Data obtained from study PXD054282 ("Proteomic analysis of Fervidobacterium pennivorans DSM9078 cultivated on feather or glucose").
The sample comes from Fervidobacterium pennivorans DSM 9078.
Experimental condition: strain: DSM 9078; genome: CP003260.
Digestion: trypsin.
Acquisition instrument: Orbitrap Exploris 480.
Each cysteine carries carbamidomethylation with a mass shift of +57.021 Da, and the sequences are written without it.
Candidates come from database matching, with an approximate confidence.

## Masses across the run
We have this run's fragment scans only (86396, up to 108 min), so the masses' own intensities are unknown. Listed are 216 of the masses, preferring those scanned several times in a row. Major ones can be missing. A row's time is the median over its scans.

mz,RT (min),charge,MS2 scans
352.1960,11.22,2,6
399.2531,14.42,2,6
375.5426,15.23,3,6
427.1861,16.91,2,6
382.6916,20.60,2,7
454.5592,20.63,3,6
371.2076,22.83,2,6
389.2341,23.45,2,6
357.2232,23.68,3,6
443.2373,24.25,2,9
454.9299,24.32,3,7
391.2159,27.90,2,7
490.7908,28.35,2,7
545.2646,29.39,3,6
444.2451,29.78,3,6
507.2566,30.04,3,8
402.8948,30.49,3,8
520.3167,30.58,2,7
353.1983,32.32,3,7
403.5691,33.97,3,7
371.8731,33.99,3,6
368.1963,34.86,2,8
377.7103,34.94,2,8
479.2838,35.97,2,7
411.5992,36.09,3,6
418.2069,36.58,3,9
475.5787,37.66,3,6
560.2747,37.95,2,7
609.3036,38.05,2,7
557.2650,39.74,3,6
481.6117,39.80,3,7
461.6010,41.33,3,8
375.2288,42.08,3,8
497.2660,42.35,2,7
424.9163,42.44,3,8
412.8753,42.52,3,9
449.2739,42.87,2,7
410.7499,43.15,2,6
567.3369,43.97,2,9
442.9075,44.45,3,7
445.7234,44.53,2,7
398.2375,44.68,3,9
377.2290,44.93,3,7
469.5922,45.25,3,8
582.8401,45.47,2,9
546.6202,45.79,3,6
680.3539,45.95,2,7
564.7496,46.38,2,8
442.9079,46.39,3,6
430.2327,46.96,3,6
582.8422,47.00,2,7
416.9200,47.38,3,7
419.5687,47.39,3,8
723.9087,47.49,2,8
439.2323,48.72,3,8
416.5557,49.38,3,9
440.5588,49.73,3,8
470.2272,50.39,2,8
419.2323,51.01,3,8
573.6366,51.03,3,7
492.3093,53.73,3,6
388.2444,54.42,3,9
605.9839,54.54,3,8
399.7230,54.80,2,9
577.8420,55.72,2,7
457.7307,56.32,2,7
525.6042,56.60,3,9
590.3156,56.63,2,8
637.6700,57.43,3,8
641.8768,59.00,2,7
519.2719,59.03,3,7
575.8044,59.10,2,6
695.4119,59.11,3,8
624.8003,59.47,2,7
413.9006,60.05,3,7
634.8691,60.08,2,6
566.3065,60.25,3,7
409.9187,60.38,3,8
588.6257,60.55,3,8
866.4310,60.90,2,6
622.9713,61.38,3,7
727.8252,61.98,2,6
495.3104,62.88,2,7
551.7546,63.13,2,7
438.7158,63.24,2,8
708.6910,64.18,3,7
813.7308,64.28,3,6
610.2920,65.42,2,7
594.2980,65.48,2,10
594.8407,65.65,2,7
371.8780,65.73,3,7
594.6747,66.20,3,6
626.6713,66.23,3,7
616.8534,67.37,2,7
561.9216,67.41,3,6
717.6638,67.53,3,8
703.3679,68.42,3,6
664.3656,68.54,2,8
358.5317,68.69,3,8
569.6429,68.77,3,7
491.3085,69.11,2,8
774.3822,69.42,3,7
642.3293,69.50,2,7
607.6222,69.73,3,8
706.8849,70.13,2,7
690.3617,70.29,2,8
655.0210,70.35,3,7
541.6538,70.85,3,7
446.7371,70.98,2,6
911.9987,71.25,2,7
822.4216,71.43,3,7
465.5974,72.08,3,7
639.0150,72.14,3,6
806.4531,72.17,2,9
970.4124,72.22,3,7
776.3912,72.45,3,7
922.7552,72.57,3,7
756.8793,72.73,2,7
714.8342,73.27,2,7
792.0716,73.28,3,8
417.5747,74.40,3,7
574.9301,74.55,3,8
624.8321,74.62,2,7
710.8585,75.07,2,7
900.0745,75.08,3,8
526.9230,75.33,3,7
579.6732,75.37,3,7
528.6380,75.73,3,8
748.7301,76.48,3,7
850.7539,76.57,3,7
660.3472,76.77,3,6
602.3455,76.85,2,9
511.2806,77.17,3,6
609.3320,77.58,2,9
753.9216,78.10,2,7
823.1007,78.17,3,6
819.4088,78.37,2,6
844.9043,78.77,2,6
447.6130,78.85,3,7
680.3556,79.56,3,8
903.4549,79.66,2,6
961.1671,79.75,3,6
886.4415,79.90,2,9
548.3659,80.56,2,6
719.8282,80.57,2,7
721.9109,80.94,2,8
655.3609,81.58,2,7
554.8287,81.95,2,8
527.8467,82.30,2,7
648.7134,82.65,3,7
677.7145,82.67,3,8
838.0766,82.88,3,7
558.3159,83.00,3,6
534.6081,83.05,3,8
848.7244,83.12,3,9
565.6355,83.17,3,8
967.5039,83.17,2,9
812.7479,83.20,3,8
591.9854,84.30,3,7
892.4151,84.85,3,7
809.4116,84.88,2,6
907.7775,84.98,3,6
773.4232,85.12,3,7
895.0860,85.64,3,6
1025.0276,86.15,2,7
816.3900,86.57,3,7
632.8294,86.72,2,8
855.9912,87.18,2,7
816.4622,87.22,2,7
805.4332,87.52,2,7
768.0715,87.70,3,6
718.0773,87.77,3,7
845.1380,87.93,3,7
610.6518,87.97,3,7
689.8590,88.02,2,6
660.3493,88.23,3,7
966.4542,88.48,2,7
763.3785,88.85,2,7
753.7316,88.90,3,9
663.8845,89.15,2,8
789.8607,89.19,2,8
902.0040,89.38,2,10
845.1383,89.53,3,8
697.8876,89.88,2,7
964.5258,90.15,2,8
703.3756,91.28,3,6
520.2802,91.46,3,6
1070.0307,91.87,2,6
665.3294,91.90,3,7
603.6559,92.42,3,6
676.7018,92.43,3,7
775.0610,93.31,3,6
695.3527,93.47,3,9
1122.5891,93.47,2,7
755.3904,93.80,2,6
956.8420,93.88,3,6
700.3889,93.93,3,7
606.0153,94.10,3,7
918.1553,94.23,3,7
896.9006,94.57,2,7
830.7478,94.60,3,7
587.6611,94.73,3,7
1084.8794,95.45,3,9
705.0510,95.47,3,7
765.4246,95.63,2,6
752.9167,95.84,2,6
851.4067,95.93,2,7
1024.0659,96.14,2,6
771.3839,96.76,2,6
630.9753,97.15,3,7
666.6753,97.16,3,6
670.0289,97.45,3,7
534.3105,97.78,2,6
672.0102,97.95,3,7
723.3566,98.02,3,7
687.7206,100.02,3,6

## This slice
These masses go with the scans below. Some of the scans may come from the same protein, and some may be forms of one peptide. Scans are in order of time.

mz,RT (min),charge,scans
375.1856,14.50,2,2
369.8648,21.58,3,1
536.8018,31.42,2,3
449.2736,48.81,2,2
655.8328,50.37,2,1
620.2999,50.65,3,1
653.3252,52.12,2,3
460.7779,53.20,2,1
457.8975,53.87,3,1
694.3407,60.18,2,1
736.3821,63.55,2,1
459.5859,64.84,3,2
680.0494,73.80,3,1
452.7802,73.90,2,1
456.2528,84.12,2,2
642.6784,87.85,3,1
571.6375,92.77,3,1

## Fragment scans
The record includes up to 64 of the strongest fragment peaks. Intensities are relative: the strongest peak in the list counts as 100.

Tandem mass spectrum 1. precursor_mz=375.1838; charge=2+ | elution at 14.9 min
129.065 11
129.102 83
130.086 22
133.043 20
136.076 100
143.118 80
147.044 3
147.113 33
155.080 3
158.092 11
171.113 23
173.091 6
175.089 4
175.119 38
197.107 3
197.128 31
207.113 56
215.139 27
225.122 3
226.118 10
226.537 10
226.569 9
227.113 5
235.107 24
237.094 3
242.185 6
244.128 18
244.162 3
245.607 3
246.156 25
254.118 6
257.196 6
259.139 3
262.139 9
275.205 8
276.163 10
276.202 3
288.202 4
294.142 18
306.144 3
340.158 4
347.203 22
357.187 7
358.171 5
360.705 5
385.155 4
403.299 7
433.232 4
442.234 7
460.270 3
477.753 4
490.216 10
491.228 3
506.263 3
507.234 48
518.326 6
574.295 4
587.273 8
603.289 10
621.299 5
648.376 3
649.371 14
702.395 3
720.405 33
Candidates, best first:
  ELMSGGR (favoured)
Source protein: ABC-type transport system, permease component (Ferpe_0007, H9U9H7), if the peptide is right
Assignments: 158.092 = y1-NH3 | 175.119 = y1 | 215.139 = a2 | 225.122 = b2-H2O | 245.607 = y5-NH3^2 | 254.118 = y5^2 | 490.216 = y5-NH3 | 507.234 = y5 | 603.289 = y6-NH3

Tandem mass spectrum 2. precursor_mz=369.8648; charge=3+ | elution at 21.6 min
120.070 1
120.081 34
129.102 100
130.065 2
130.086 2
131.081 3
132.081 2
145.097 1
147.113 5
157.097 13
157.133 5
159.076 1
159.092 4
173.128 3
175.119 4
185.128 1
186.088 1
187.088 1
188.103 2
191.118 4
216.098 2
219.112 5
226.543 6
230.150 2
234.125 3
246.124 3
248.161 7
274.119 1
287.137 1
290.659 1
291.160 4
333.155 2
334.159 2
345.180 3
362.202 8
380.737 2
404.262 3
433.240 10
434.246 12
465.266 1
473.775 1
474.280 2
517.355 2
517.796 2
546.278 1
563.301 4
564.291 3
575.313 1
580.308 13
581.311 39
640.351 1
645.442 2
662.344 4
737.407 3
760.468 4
Candidates, best first: unassigned

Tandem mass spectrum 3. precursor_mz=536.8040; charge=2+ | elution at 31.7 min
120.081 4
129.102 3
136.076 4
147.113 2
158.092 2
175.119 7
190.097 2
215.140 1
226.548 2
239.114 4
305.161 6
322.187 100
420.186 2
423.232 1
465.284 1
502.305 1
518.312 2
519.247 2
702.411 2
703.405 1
Candidates, best first:
  QEITVAANVK (favoured)
Source protein: ABC-type transport system, permease component (Ferpe_0007, H9U9H7), if the peptide is right
Assignments: 129.102 = y1-H2O | 147.113 = y1 | 502.305 = y5 | 702.411 = y7

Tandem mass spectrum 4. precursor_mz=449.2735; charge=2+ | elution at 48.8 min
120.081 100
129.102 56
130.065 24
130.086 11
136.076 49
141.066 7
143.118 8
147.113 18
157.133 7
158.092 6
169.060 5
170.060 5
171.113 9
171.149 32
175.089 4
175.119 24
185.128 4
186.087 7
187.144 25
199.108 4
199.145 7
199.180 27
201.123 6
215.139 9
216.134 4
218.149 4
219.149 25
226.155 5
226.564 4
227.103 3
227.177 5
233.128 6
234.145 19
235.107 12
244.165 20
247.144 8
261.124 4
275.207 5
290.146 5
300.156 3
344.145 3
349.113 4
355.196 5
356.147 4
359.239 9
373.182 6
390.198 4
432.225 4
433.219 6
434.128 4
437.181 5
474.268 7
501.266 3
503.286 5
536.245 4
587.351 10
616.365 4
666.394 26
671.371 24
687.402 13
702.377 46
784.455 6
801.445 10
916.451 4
Candidates, best first:
  LLGLEQPK (probable)
Source protein: Soluble lytic murein transglycosylase-like protein (Ferpe_1368, H9UD51)
Assignments: 129.102 = y1-H2O | 130.086 = y1-NH3 | 147.113 = y1 | 199.180 = a2 | 226.155 = y2-H2O | 227.177 = b2 | 244.165 = y2 | 355.196 = y3-NH3 | 501.266 = y4 | 671.371 = y6 | 784.455 = y7

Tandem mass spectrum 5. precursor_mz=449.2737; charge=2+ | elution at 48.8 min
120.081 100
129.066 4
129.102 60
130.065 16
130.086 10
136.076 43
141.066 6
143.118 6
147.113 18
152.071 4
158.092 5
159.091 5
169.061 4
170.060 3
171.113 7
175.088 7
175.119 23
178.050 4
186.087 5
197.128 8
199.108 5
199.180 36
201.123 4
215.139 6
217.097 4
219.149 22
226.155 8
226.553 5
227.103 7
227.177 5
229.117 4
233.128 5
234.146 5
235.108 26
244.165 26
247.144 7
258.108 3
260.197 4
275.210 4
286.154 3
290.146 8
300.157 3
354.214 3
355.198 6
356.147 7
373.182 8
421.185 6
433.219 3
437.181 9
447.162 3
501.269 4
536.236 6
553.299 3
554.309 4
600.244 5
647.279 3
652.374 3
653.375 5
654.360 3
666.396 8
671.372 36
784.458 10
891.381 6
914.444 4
The same precursor as scan 4 and at about the same time. The peaks in common include scan 4's b2, y1, y2, y4, y6 and y7.
Candidates, best first:
  LLGLEQPK (secure)
Source protein: Soluble lytic murein transglycosylase-like protein (Ferpe_1368, H9UD51)
Assignments: 129.102 = y1-H2O | 130.086 = y1-NH3 | 147.113 = y1 | 199.180 = a2 | 226.155 = y2-H2O | 227.177 = b2 | 244.165 = y2 | 300.157 = GLE internal | 354.214 = y3-H2O | 355.198 = y3-NH3 | 501.269 = y4 | 671.372 = y6 | 784.458 = y7

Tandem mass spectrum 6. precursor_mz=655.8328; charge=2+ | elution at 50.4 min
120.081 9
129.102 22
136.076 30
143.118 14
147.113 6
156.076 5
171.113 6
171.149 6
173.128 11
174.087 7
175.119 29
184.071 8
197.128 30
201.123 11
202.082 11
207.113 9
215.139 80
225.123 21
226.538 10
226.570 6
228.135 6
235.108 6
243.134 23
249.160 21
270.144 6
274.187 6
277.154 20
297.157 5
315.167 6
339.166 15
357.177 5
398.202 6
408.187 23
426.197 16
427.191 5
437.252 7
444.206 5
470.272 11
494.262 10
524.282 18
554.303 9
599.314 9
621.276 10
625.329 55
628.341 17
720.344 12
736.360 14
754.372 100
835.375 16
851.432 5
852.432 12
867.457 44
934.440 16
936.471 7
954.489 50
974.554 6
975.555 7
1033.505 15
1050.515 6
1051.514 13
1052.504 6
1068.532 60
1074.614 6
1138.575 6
Candidates, best first:
  ELNSLETSYVR (secure)
Source protein: Domain HDIG-containing protein (Ferpe_1379, H9UD61)
Assignments: 136.076 = immonium Y | 173.128 = SL-CO internal | 174.087 = NS-CO internal | 175.119 = y1 | 184.071 = NS-H2O internal | 201.123 = SL internal | 202.082 = NS internal | 215.139 = a2 | 225.123 = b2-H2O | 228.135 = LN internal | 243.134 = b2 | 274.187 = y2 | 297.157 = LNS-H2O internal | 315.167 = LNS internal | 339.166 = b3-H2O | 357.177 = b3 | 426.197 = b4-H2O | 437.252 = y3 | 444.206 = b4 | 524.282 = y4 | 625.329 = y5 | 736.360 = y6-H2O | 754.372 = y6 | 867.457 = y7 | 936.471 = y8-H2O | 954.489 = y8 | 1050.515 = y9-H2O | 1051.514 = y9-NH3 | 1068.532 = y9

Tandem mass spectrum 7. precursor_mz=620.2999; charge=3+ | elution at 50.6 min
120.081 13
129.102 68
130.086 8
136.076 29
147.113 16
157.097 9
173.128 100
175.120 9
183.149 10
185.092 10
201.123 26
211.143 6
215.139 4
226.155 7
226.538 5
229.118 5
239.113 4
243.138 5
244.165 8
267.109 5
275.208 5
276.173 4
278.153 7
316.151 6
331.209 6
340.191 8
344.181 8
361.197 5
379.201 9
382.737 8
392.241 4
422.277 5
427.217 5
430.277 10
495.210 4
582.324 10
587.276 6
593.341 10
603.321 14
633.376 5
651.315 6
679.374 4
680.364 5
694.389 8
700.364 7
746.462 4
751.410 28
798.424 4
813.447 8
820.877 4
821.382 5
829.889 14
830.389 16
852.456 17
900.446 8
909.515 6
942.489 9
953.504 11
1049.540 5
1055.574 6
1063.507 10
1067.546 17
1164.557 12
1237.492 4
Candidates, best first:
  SLDIEHTYGYEEFKK (secure)
Source protein: Domain HDIG-containing protein (Ferpe_1379, H9UD61)
Assignments: 120.081 = immonium F | 129.102 = y1-H2O | 130.086 = y1-NH3 | 136.076 = immonium Y | 147.113 = y1 | 173.128 = a2 | 201.123 = b2 | 275.208 = y2 | 316.151 = b3 | 422.277 = y3 | 651.315 = y10^2 | 680.364 = y5 | 820.877 = y13-H2O^2 | 821.382 = y13-NH3^2 | 829.889 = y13^2 | 830.389 = y13^2 iso1 | 900.446 = y7 | 1063.507 = y8 | 1164.557 = y9
Likely interfering peptide: LPKENPLNTTGTYVVGR (3+, m/z 620.34): 175.120 = y1 | 211.143 = b2 | 331.209 = y3 | 430.277 = y4 | 582.324 = b5 | 593.341 = y5 | 679.374 = b6 | 694.389 = y6 | 751.410 = y7 | 852.456 = y8 | 953.504 = y9 | 1067.546 = y10

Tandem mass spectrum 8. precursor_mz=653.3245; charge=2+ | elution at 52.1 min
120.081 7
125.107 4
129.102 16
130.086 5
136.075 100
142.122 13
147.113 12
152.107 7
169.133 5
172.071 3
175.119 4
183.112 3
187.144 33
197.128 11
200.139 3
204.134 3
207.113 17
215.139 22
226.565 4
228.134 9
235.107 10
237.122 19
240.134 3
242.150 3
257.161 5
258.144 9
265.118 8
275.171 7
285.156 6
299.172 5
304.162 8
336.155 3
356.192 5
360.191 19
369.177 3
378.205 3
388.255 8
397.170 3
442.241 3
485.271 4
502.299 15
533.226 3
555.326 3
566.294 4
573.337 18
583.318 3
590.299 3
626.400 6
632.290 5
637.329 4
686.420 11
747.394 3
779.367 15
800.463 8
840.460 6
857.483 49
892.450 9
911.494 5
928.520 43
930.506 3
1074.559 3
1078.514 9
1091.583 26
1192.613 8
Candidates, best first:
  LNGEIFVNDER (probable)
Source protein: Domain HDIG-containing protein (Ferpe_1379, H9UD61)
Assignments: 120.081 = immonium F | 175.119 = y1 | 200.139 = a2 | 228.134 = b2 | 257.161 = a3 | 285.156 = b3 | 304.162 = y2 | 397.170 = b4-NH3 | 533.226 = y4 | 779.367 = y6 | 892.450 = y7 | 1078.514 = y9
Likely interfering peptide: LTYAGNLANLQK (2+, m/z 653.36): 147.113 = y1 | 215.139 = b2 | 275.171 = y2 | 388.255 = y3 | 502.299 = y4 | 573.337 = y5 | 686.420 = y6 | 800.463 = y7 | 857.483 = y8 | 928.520 = y9 | 1091.583 = y10

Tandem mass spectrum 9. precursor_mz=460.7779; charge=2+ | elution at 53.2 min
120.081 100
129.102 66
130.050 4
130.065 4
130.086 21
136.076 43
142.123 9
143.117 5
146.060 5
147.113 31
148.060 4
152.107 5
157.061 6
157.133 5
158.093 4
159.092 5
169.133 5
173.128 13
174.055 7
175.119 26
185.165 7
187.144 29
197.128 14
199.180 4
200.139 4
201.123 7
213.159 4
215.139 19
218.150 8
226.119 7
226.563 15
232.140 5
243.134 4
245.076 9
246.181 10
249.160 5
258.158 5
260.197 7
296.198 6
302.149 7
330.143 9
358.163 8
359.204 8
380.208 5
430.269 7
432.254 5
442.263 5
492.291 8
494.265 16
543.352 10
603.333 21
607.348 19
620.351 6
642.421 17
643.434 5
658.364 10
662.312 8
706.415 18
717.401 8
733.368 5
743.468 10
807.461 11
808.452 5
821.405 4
Candidates, best first:
  LTVLSM[Oxidation]LK (secure)
Source protein: Domain HDIG-containing protein (Ferpe_1379, H9UD61)
Assignments: 129.102 = y1-H2O | 130.086 = y1-NH3 | 147.113 = y1 | 187.144 = a2 | 197.128 = b2-H2O | 215.139 = b2 | 260.197 = y2 | 296.198 = b3-H2O | 430.269 = y4-CH4SO | 494.265 = y4 | 543.352 = y5-CH4SO | 607.348 = y5 | 642.421 = y6-CH4SO | 706.415 = y6 | 743.468 = y7-CH4SO | 807.461 = y7

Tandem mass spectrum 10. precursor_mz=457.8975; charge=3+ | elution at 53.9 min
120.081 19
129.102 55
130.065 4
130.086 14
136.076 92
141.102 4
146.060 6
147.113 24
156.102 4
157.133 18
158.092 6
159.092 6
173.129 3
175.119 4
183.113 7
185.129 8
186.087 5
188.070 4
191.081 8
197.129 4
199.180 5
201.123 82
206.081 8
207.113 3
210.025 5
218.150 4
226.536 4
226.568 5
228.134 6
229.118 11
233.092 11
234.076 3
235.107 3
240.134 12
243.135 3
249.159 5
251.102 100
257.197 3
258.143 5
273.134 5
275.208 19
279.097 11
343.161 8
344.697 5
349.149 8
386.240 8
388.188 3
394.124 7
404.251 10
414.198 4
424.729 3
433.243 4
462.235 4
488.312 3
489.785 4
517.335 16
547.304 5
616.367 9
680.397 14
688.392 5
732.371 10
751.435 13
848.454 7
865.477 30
Candidates, best first:
  DYDINAYIEKK (secure)
Source protein: Domain HDIG-containing protein (Ferpe_1379, H9UD61)
Assignments: 129.102 = y1-H2O | 130.086 = y1-NH3 | 136.076 = immonium Y | 147.113 = y1 | 158.092 = NA-CO internal | 186.087 = NA internal | 201.123 = DI-CO internal | 207.113 = AY-CO internal | 228.134 = IN internal | 229.118 = DI internal | 235.107 = AY internal | 240.134 = EK-H2O internal | 243.135 = IE internal | 251.102 = a2 | 257.197 = y2-H2O | 258.143 = EK internal | 275.208 = y2 | 279.097 = b2 | 343.161 = DIN internal | 349.149 = NAY internal | 386.240 = y3-H2O | 394.124 = b3 | 404.251 = y3 | 414.198 = DINA internal | 424.729 = y7-NH3^2 | 433.243 = y7^2 | 462.235 = INAY internal | 489.785 = y8^2 | 517.335 = y4 | 680.397 = y5 | 751.435 = y6 | 848.454 = y7-NH3 | 865.477 = y7

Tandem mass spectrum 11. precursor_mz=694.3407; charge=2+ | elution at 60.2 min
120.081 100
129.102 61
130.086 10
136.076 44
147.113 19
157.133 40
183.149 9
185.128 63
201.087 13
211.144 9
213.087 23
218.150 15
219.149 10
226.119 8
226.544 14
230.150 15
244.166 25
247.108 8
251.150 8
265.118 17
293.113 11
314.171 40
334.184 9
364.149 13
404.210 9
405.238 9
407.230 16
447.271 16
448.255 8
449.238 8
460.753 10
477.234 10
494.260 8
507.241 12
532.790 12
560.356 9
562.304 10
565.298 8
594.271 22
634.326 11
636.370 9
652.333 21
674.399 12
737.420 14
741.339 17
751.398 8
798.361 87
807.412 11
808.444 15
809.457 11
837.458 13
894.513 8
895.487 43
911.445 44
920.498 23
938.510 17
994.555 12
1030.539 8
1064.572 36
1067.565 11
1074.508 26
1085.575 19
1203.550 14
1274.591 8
Candidates, best first:
  LAEYLGFSSSDAK (secure)
Source protein: Domain HDIG-containing protein (Ferpe_1379, H9UD61)
Assignments: 120.081 = immonium F | 129.102 = y1-H2O | 130.086 = y1-NH3 | 136.076 = immonium Y | 147.113 = y1 | 157.133 = a2 | 185.128 = b2 | 201.087 = AE internal | 218.150 = y2 | 265.118 = EY-CO internal | 293.113 = EY internal | 314.171 = b3 | 364.149 = AEY internal | 449.238 = a4 | 477.234 = b4 | 507.241 = y5 | 594.271 = y6 | 741.339 = y7 | 798.361 = y8 | 911.445 = y9 | 1074.508 = y10 | 1203.550 = y11 | 1274.591 = y12
Likely interfering peptide: LPVHINYTFVSATTKYPK (3+, m/z 693.71): 211.144 = b2 | 244.166 = y2 | 407.230 = y3 | 447.271 = b4 | 560.356 = b5 | 636.370 = y5 | 674.399 = b6 | 737.420 = y6 | 837.458 = b7 | 895.487 = y8 | 938.510 = b8 | 994.555 = y9 | 1085.575 = b9

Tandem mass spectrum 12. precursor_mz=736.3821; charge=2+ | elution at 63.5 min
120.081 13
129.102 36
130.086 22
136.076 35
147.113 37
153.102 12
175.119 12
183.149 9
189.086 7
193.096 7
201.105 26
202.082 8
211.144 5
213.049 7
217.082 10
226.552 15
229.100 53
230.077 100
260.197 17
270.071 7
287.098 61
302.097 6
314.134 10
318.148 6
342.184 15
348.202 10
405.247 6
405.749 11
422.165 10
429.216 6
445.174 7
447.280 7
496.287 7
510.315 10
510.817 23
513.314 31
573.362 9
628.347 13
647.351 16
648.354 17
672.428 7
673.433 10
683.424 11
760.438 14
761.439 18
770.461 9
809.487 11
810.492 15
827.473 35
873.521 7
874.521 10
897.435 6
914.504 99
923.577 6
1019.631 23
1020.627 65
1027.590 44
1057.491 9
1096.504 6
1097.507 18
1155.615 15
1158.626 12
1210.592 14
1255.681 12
Candidates, best first:
  SEPMISGSGIPQIR (secure)
Source protein: Chloride channel protein EriC (Ferpe_1199, H9UCP4)
Assignments: 175.119 = y1 | 189.086 = a2 | 202.082 = GSG internal | 217.082 = b2 | 314.134 = b3 | 342.184 = PMI internal | 429.216 = PMIS internal | 445.174 = b4 | 496.287 = y4-NH3 | 513.314 = y4 | 628.347 = y12^2 | 683.424 = y6 | 827.473 = y8 | 914.504 = y9 | 1027.590 = y10 | 1158.626 = y11 | 1255.681 = y12

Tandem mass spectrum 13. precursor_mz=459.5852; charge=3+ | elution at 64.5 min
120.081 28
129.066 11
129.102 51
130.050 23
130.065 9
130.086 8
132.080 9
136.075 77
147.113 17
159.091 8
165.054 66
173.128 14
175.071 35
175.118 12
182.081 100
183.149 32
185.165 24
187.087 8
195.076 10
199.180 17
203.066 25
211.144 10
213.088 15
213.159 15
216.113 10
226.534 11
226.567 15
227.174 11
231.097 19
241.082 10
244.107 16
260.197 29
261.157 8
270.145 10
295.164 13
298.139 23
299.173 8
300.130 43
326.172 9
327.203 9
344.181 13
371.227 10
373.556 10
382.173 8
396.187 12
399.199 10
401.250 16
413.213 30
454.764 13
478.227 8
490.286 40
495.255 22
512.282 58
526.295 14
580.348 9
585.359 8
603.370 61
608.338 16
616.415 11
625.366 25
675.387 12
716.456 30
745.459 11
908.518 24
Candidates, best first:
  EEPIYESLLKR (probable)
Source protein: Chloride channel protein EriC (Ferpe_1199, H9UCP4)
Assignments: 136.075 = immonium Y | 175.118 = y1 | 231.097 = a2 | 241.082 = b2-H2O | 373.556 = y9^3 | 454.764 = y7^2 | 616.415 = y5 | 745.459 = y6 | 908.518 = y7

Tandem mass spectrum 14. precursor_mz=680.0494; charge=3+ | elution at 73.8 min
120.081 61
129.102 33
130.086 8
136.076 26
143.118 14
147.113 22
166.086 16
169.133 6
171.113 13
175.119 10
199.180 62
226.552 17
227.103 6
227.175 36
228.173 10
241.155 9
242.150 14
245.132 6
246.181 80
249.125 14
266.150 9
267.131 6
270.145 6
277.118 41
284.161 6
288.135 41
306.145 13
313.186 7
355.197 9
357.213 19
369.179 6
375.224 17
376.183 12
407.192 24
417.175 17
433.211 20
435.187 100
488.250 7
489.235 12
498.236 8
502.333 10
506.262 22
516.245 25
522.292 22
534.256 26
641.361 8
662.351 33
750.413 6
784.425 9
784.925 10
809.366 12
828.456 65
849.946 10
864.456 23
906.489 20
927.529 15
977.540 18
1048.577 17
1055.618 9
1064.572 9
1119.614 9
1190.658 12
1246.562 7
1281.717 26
Candidates, best first:
  IILMTANPEKVPNDLLTR (secure)
Source protein: Domain HDIG-containing protein (Ferpe_1379, H9UD61)
Assignments: 175.119 = y1 | 199.180 = a2 | 227.175 = b2 | 355.197 = PEK internal | 357.213 = EKV internal | 502.333 = y4 | 641.361 = y11^2 | 784.425 = y14^2 | 784.925 = y14^2 iso1 | 828.456 = y7 | 849.946 = y15^2 | 906.489 = y16^2 | 927.529 = y8 | 1055.618 = y9 | 1281.717 = y11
Likely interfering peptide: AVAAAINYDALIR (2+, m/z 680.88): 171.113 = b2 | 242.150 = b3 | 313.186 = b4 | 750.413 = y6 | 864.456 = y7 | 977.540 = y8 | 1048.577 = y9 | 1119.614 = y10 | 1190.658 = y11

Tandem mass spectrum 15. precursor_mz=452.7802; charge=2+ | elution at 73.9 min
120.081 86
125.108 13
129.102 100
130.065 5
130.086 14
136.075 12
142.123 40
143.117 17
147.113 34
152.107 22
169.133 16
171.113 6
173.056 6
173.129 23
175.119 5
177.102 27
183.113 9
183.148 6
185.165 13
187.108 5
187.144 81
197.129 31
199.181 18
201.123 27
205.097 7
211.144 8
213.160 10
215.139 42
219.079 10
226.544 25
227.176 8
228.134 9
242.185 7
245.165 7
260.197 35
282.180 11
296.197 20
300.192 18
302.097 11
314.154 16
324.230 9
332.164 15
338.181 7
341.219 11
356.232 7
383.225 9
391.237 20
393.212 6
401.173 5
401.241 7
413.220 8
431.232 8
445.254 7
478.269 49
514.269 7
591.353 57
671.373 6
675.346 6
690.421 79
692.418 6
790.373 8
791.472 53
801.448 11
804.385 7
Against scan 9, this peptide measures about 16.00 Da lighter. The peaks in common include scan 9's b2, y1 and y2. Shifted by that mass: scan 9's y4 to 478.269, y5 to 591.353, y6 to 690.421, y7 to 791.472.
Candidates, best first:
  LTVLSMLK (secure)
Source protein: Domain HDIG-containing protein (Ferpe_1379, H9UD61)
Assignments: 129.102 = y1-H2O | 130.086 = y1-NH3 | 147.113 = y1 | 173.129 = TV-CO internal | 183.113 = TV-H2O internal | 185.165 = VL-CO internal | 187.144 = a2 | 197.129 = b2-H2O | 201.123 = TV internal | 213.160 = VL internal | 215.139 = b2 | 219.079 = SM internal | 242.185 = y2-H2O | 260.197 = y2 | 282.180 = VLS-H2O internal | 296.197 = b3-H2O | 300.192 = VLS internal | 314.154 = LSM-H2O internal | 332.164 = LSM internal | 391.237 = y3 | 401.241 = TVLS internal | 431.232 = VLSM internal | 478.269 = y4 | 591.353 = y5 | 690.421 = y6 | 791.472 = y7

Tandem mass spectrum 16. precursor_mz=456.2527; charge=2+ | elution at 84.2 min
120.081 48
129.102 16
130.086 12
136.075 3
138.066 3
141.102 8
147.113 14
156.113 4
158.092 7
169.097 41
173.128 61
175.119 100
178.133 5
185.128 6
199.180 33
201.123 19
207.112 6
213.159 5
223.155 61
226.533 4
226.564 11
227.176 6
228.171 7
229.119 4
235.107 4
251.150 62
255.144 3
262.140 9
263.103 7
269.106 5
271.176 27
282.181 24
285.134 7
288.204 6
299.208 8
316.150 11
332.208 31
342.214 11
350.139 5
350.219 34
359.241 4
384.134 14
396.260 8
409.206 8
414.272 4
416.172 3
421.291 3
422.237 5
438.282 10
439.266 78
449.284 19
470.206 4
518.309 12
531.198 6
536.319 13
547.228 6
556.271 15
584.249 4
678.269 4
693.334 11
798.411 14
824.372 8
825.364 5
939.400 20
Candidates, best first: no confident match

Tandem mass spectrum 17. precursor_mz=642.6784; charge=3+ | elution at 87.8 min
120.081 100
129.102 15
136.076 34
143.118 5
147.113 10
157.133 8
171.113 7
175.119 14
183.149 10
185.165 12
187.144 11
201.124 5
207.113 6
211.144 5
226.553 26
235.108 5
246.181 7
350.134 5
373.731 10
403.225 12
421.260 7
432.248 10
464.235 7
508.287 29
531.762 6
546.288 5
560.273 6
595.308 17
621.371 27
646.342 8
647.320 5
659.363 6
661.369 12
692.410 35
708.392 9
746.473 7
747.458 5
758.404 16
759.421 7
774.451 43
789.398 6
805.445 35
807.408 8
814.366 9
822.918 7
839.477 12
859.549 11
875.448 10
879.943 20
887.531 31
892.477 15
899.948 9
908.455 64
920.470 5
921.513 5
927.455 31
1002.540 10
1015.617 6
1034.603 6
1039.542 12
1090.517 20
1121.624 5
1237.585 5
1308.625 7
Candidates, best first:
  TVHAELSSILSEINLDGK (probable)
Source protein: Domain HDIG-containing protein (Ferpe_1379, H9UD61)
Assignments: 129.102 = y1-H2O | 147.113 = y1 | 201.124 = b2 | 432.248 = y4 | 546.288 = y5 | 807.408 = b8-H2O | 875.448 = y8
Likely interfering peptide: LGNEERIDYFALSFVR (3+, m/z 643.67): 171.113 = b2 | 175.119 = y1 | 508.287 = y4 | 621.371 = y5 | 692.410 = y6 | 839.477 = y7 | 927.455 = b8 | 1002.540 = y8 | 1090.517 = b9 | 1237.585 = b10 | 1308.625 = b11

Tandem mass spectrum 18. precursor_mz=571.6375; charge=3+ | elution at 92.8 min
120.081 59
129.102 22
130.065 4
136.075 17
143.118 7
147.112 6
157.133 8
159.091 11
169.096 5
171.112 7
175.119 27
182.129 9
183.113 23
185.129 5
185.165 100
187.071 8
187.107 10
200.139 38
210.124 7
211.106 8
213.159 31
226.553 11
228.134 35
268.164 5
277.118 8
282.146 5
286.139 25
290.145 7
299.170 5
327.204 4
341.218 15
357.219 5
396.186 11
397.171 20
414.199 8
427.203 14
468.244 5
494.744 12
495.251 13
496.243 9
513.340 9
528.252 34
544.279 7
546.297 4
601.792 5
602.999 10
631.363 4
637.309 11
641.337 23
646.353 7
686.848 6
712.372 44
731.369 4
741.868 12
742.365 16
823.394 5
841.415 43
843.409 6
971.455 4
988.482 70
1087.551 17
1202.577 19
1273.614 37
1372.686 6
Candidates, best first:
  IVQVADVFEALTHDR (secure)
Source protein: Domain HDIG-containing protein (Ferpe_1379, H9UD61)
Assignments: 120.081 = immonium F | 143.118 = VA-CO internal | 157.133 = AL-CO internal | 171.112 = VA internal | 175.119 = y1 | 185.129 = AL internal | 185.165 = a2 | 187.071 = AD internal | 200.139 = VQ-CO internal | 213.159 = b2 | 228.134 = VQ internal | 277.118 = FE internal | 286.139 = VAD internal | 290.145 = y2 | 299.170 = QVA internal | 327.204 = VQV internal | 341.218 = b3 | 414.199 = QVAD internal | 427.203 = y3 | 494.744 = y8^2 | 528.252 = y4 | 544.279 = y9^2 | 601.792 = y10^2 | 637.309 = y11^2 | 641.337 = y5 | 686.848 = y12^2 | 712.372 = y6 | 741.868 = y13-H2O^2 | 742.365 = y13-NH3^2 | 841.415 = y7 | 971.455 = y8-NH3 | 988.482 = y8 | 1087.551 = y9 | 1202.577 = y10 | 1273.614 = y11 | 1372.686 = y12

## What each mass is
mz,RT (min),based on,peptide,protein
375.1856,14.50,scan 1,ELMSGGR (uncertain),"ABC-type transport system, permease component (H9U9H7), if the peptide is right"
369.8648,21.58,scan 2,unlabelled,-
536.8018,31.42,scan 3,QEITVAANVK (uncertain),"ABC-type transport system, permease component (H9U9H7), if the peptide is right"
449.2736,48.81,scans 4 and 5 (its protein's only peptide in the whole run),LLGLEQPK,Soluble lytic murein transglycosylase-like protein (H9UD51) (rests on one peptide)
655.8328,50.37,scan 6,ELNSLETSYVR,Domain HDIG-containing protein (H9UD61)
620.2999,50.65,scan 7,SLDIEHTYGYEEFKK,Domain HDIG-containing protein (H9UD61)
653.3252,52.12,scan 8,LNGEIFVNDER,Domain HDIG-containing protein (H9UD61)
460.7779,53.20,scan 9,LTVLSM[Oxidation]LK,Domain HDIG-containing protein (H9UD61)
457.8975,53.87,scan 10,DYDINAYIEKK,Domain HDIG-containing protein (H9UD61)
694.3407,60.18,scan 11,LAEYLGFSSSDAK,Domain HDIG-containing protein (H9UD61)
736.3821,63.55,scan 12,SEPMISGSGIPQIR,Chloride channel protein EriC (H9UCP4)
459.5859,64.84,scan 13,EEPIYESLLKR,Chloride channel protein EriC (H9UCP4)
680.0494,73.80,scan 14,IILMTANPEKVPNDLLTR,Domain HDIG-containing protein (H9UD61)
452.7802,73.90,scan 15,LTVLSMLK,Domain HDIG-containing protein (H9UD61)
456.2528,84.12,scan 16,unlabelled,-
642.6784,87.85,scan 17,TVHAELSSILSEINLDGK,Domain HDIG-containing protein (H9UD61)
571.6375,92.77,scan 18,IVQVADVFEALTHDR,Domain HDIG-containing protein (H9UD61)

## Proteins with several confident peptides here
- Scans 6, 7, 8, 9, 10, 11, 14, 15, 17 and 18: 9 peptides of Domain HDIG-containing protein (Ferpe_1379, H9UD61). These scans cover residues 14-46, 86-114, 123-130, 181-191, 227-237, 288-300 and 388-402 of its 452 residues.
- Scans 12 and 13: 2 peptides of Chloride channel protein EriC (Ferpe_1199, H9UCP4). These scans cover residues 92-105 and 421-431 of its 538 residues.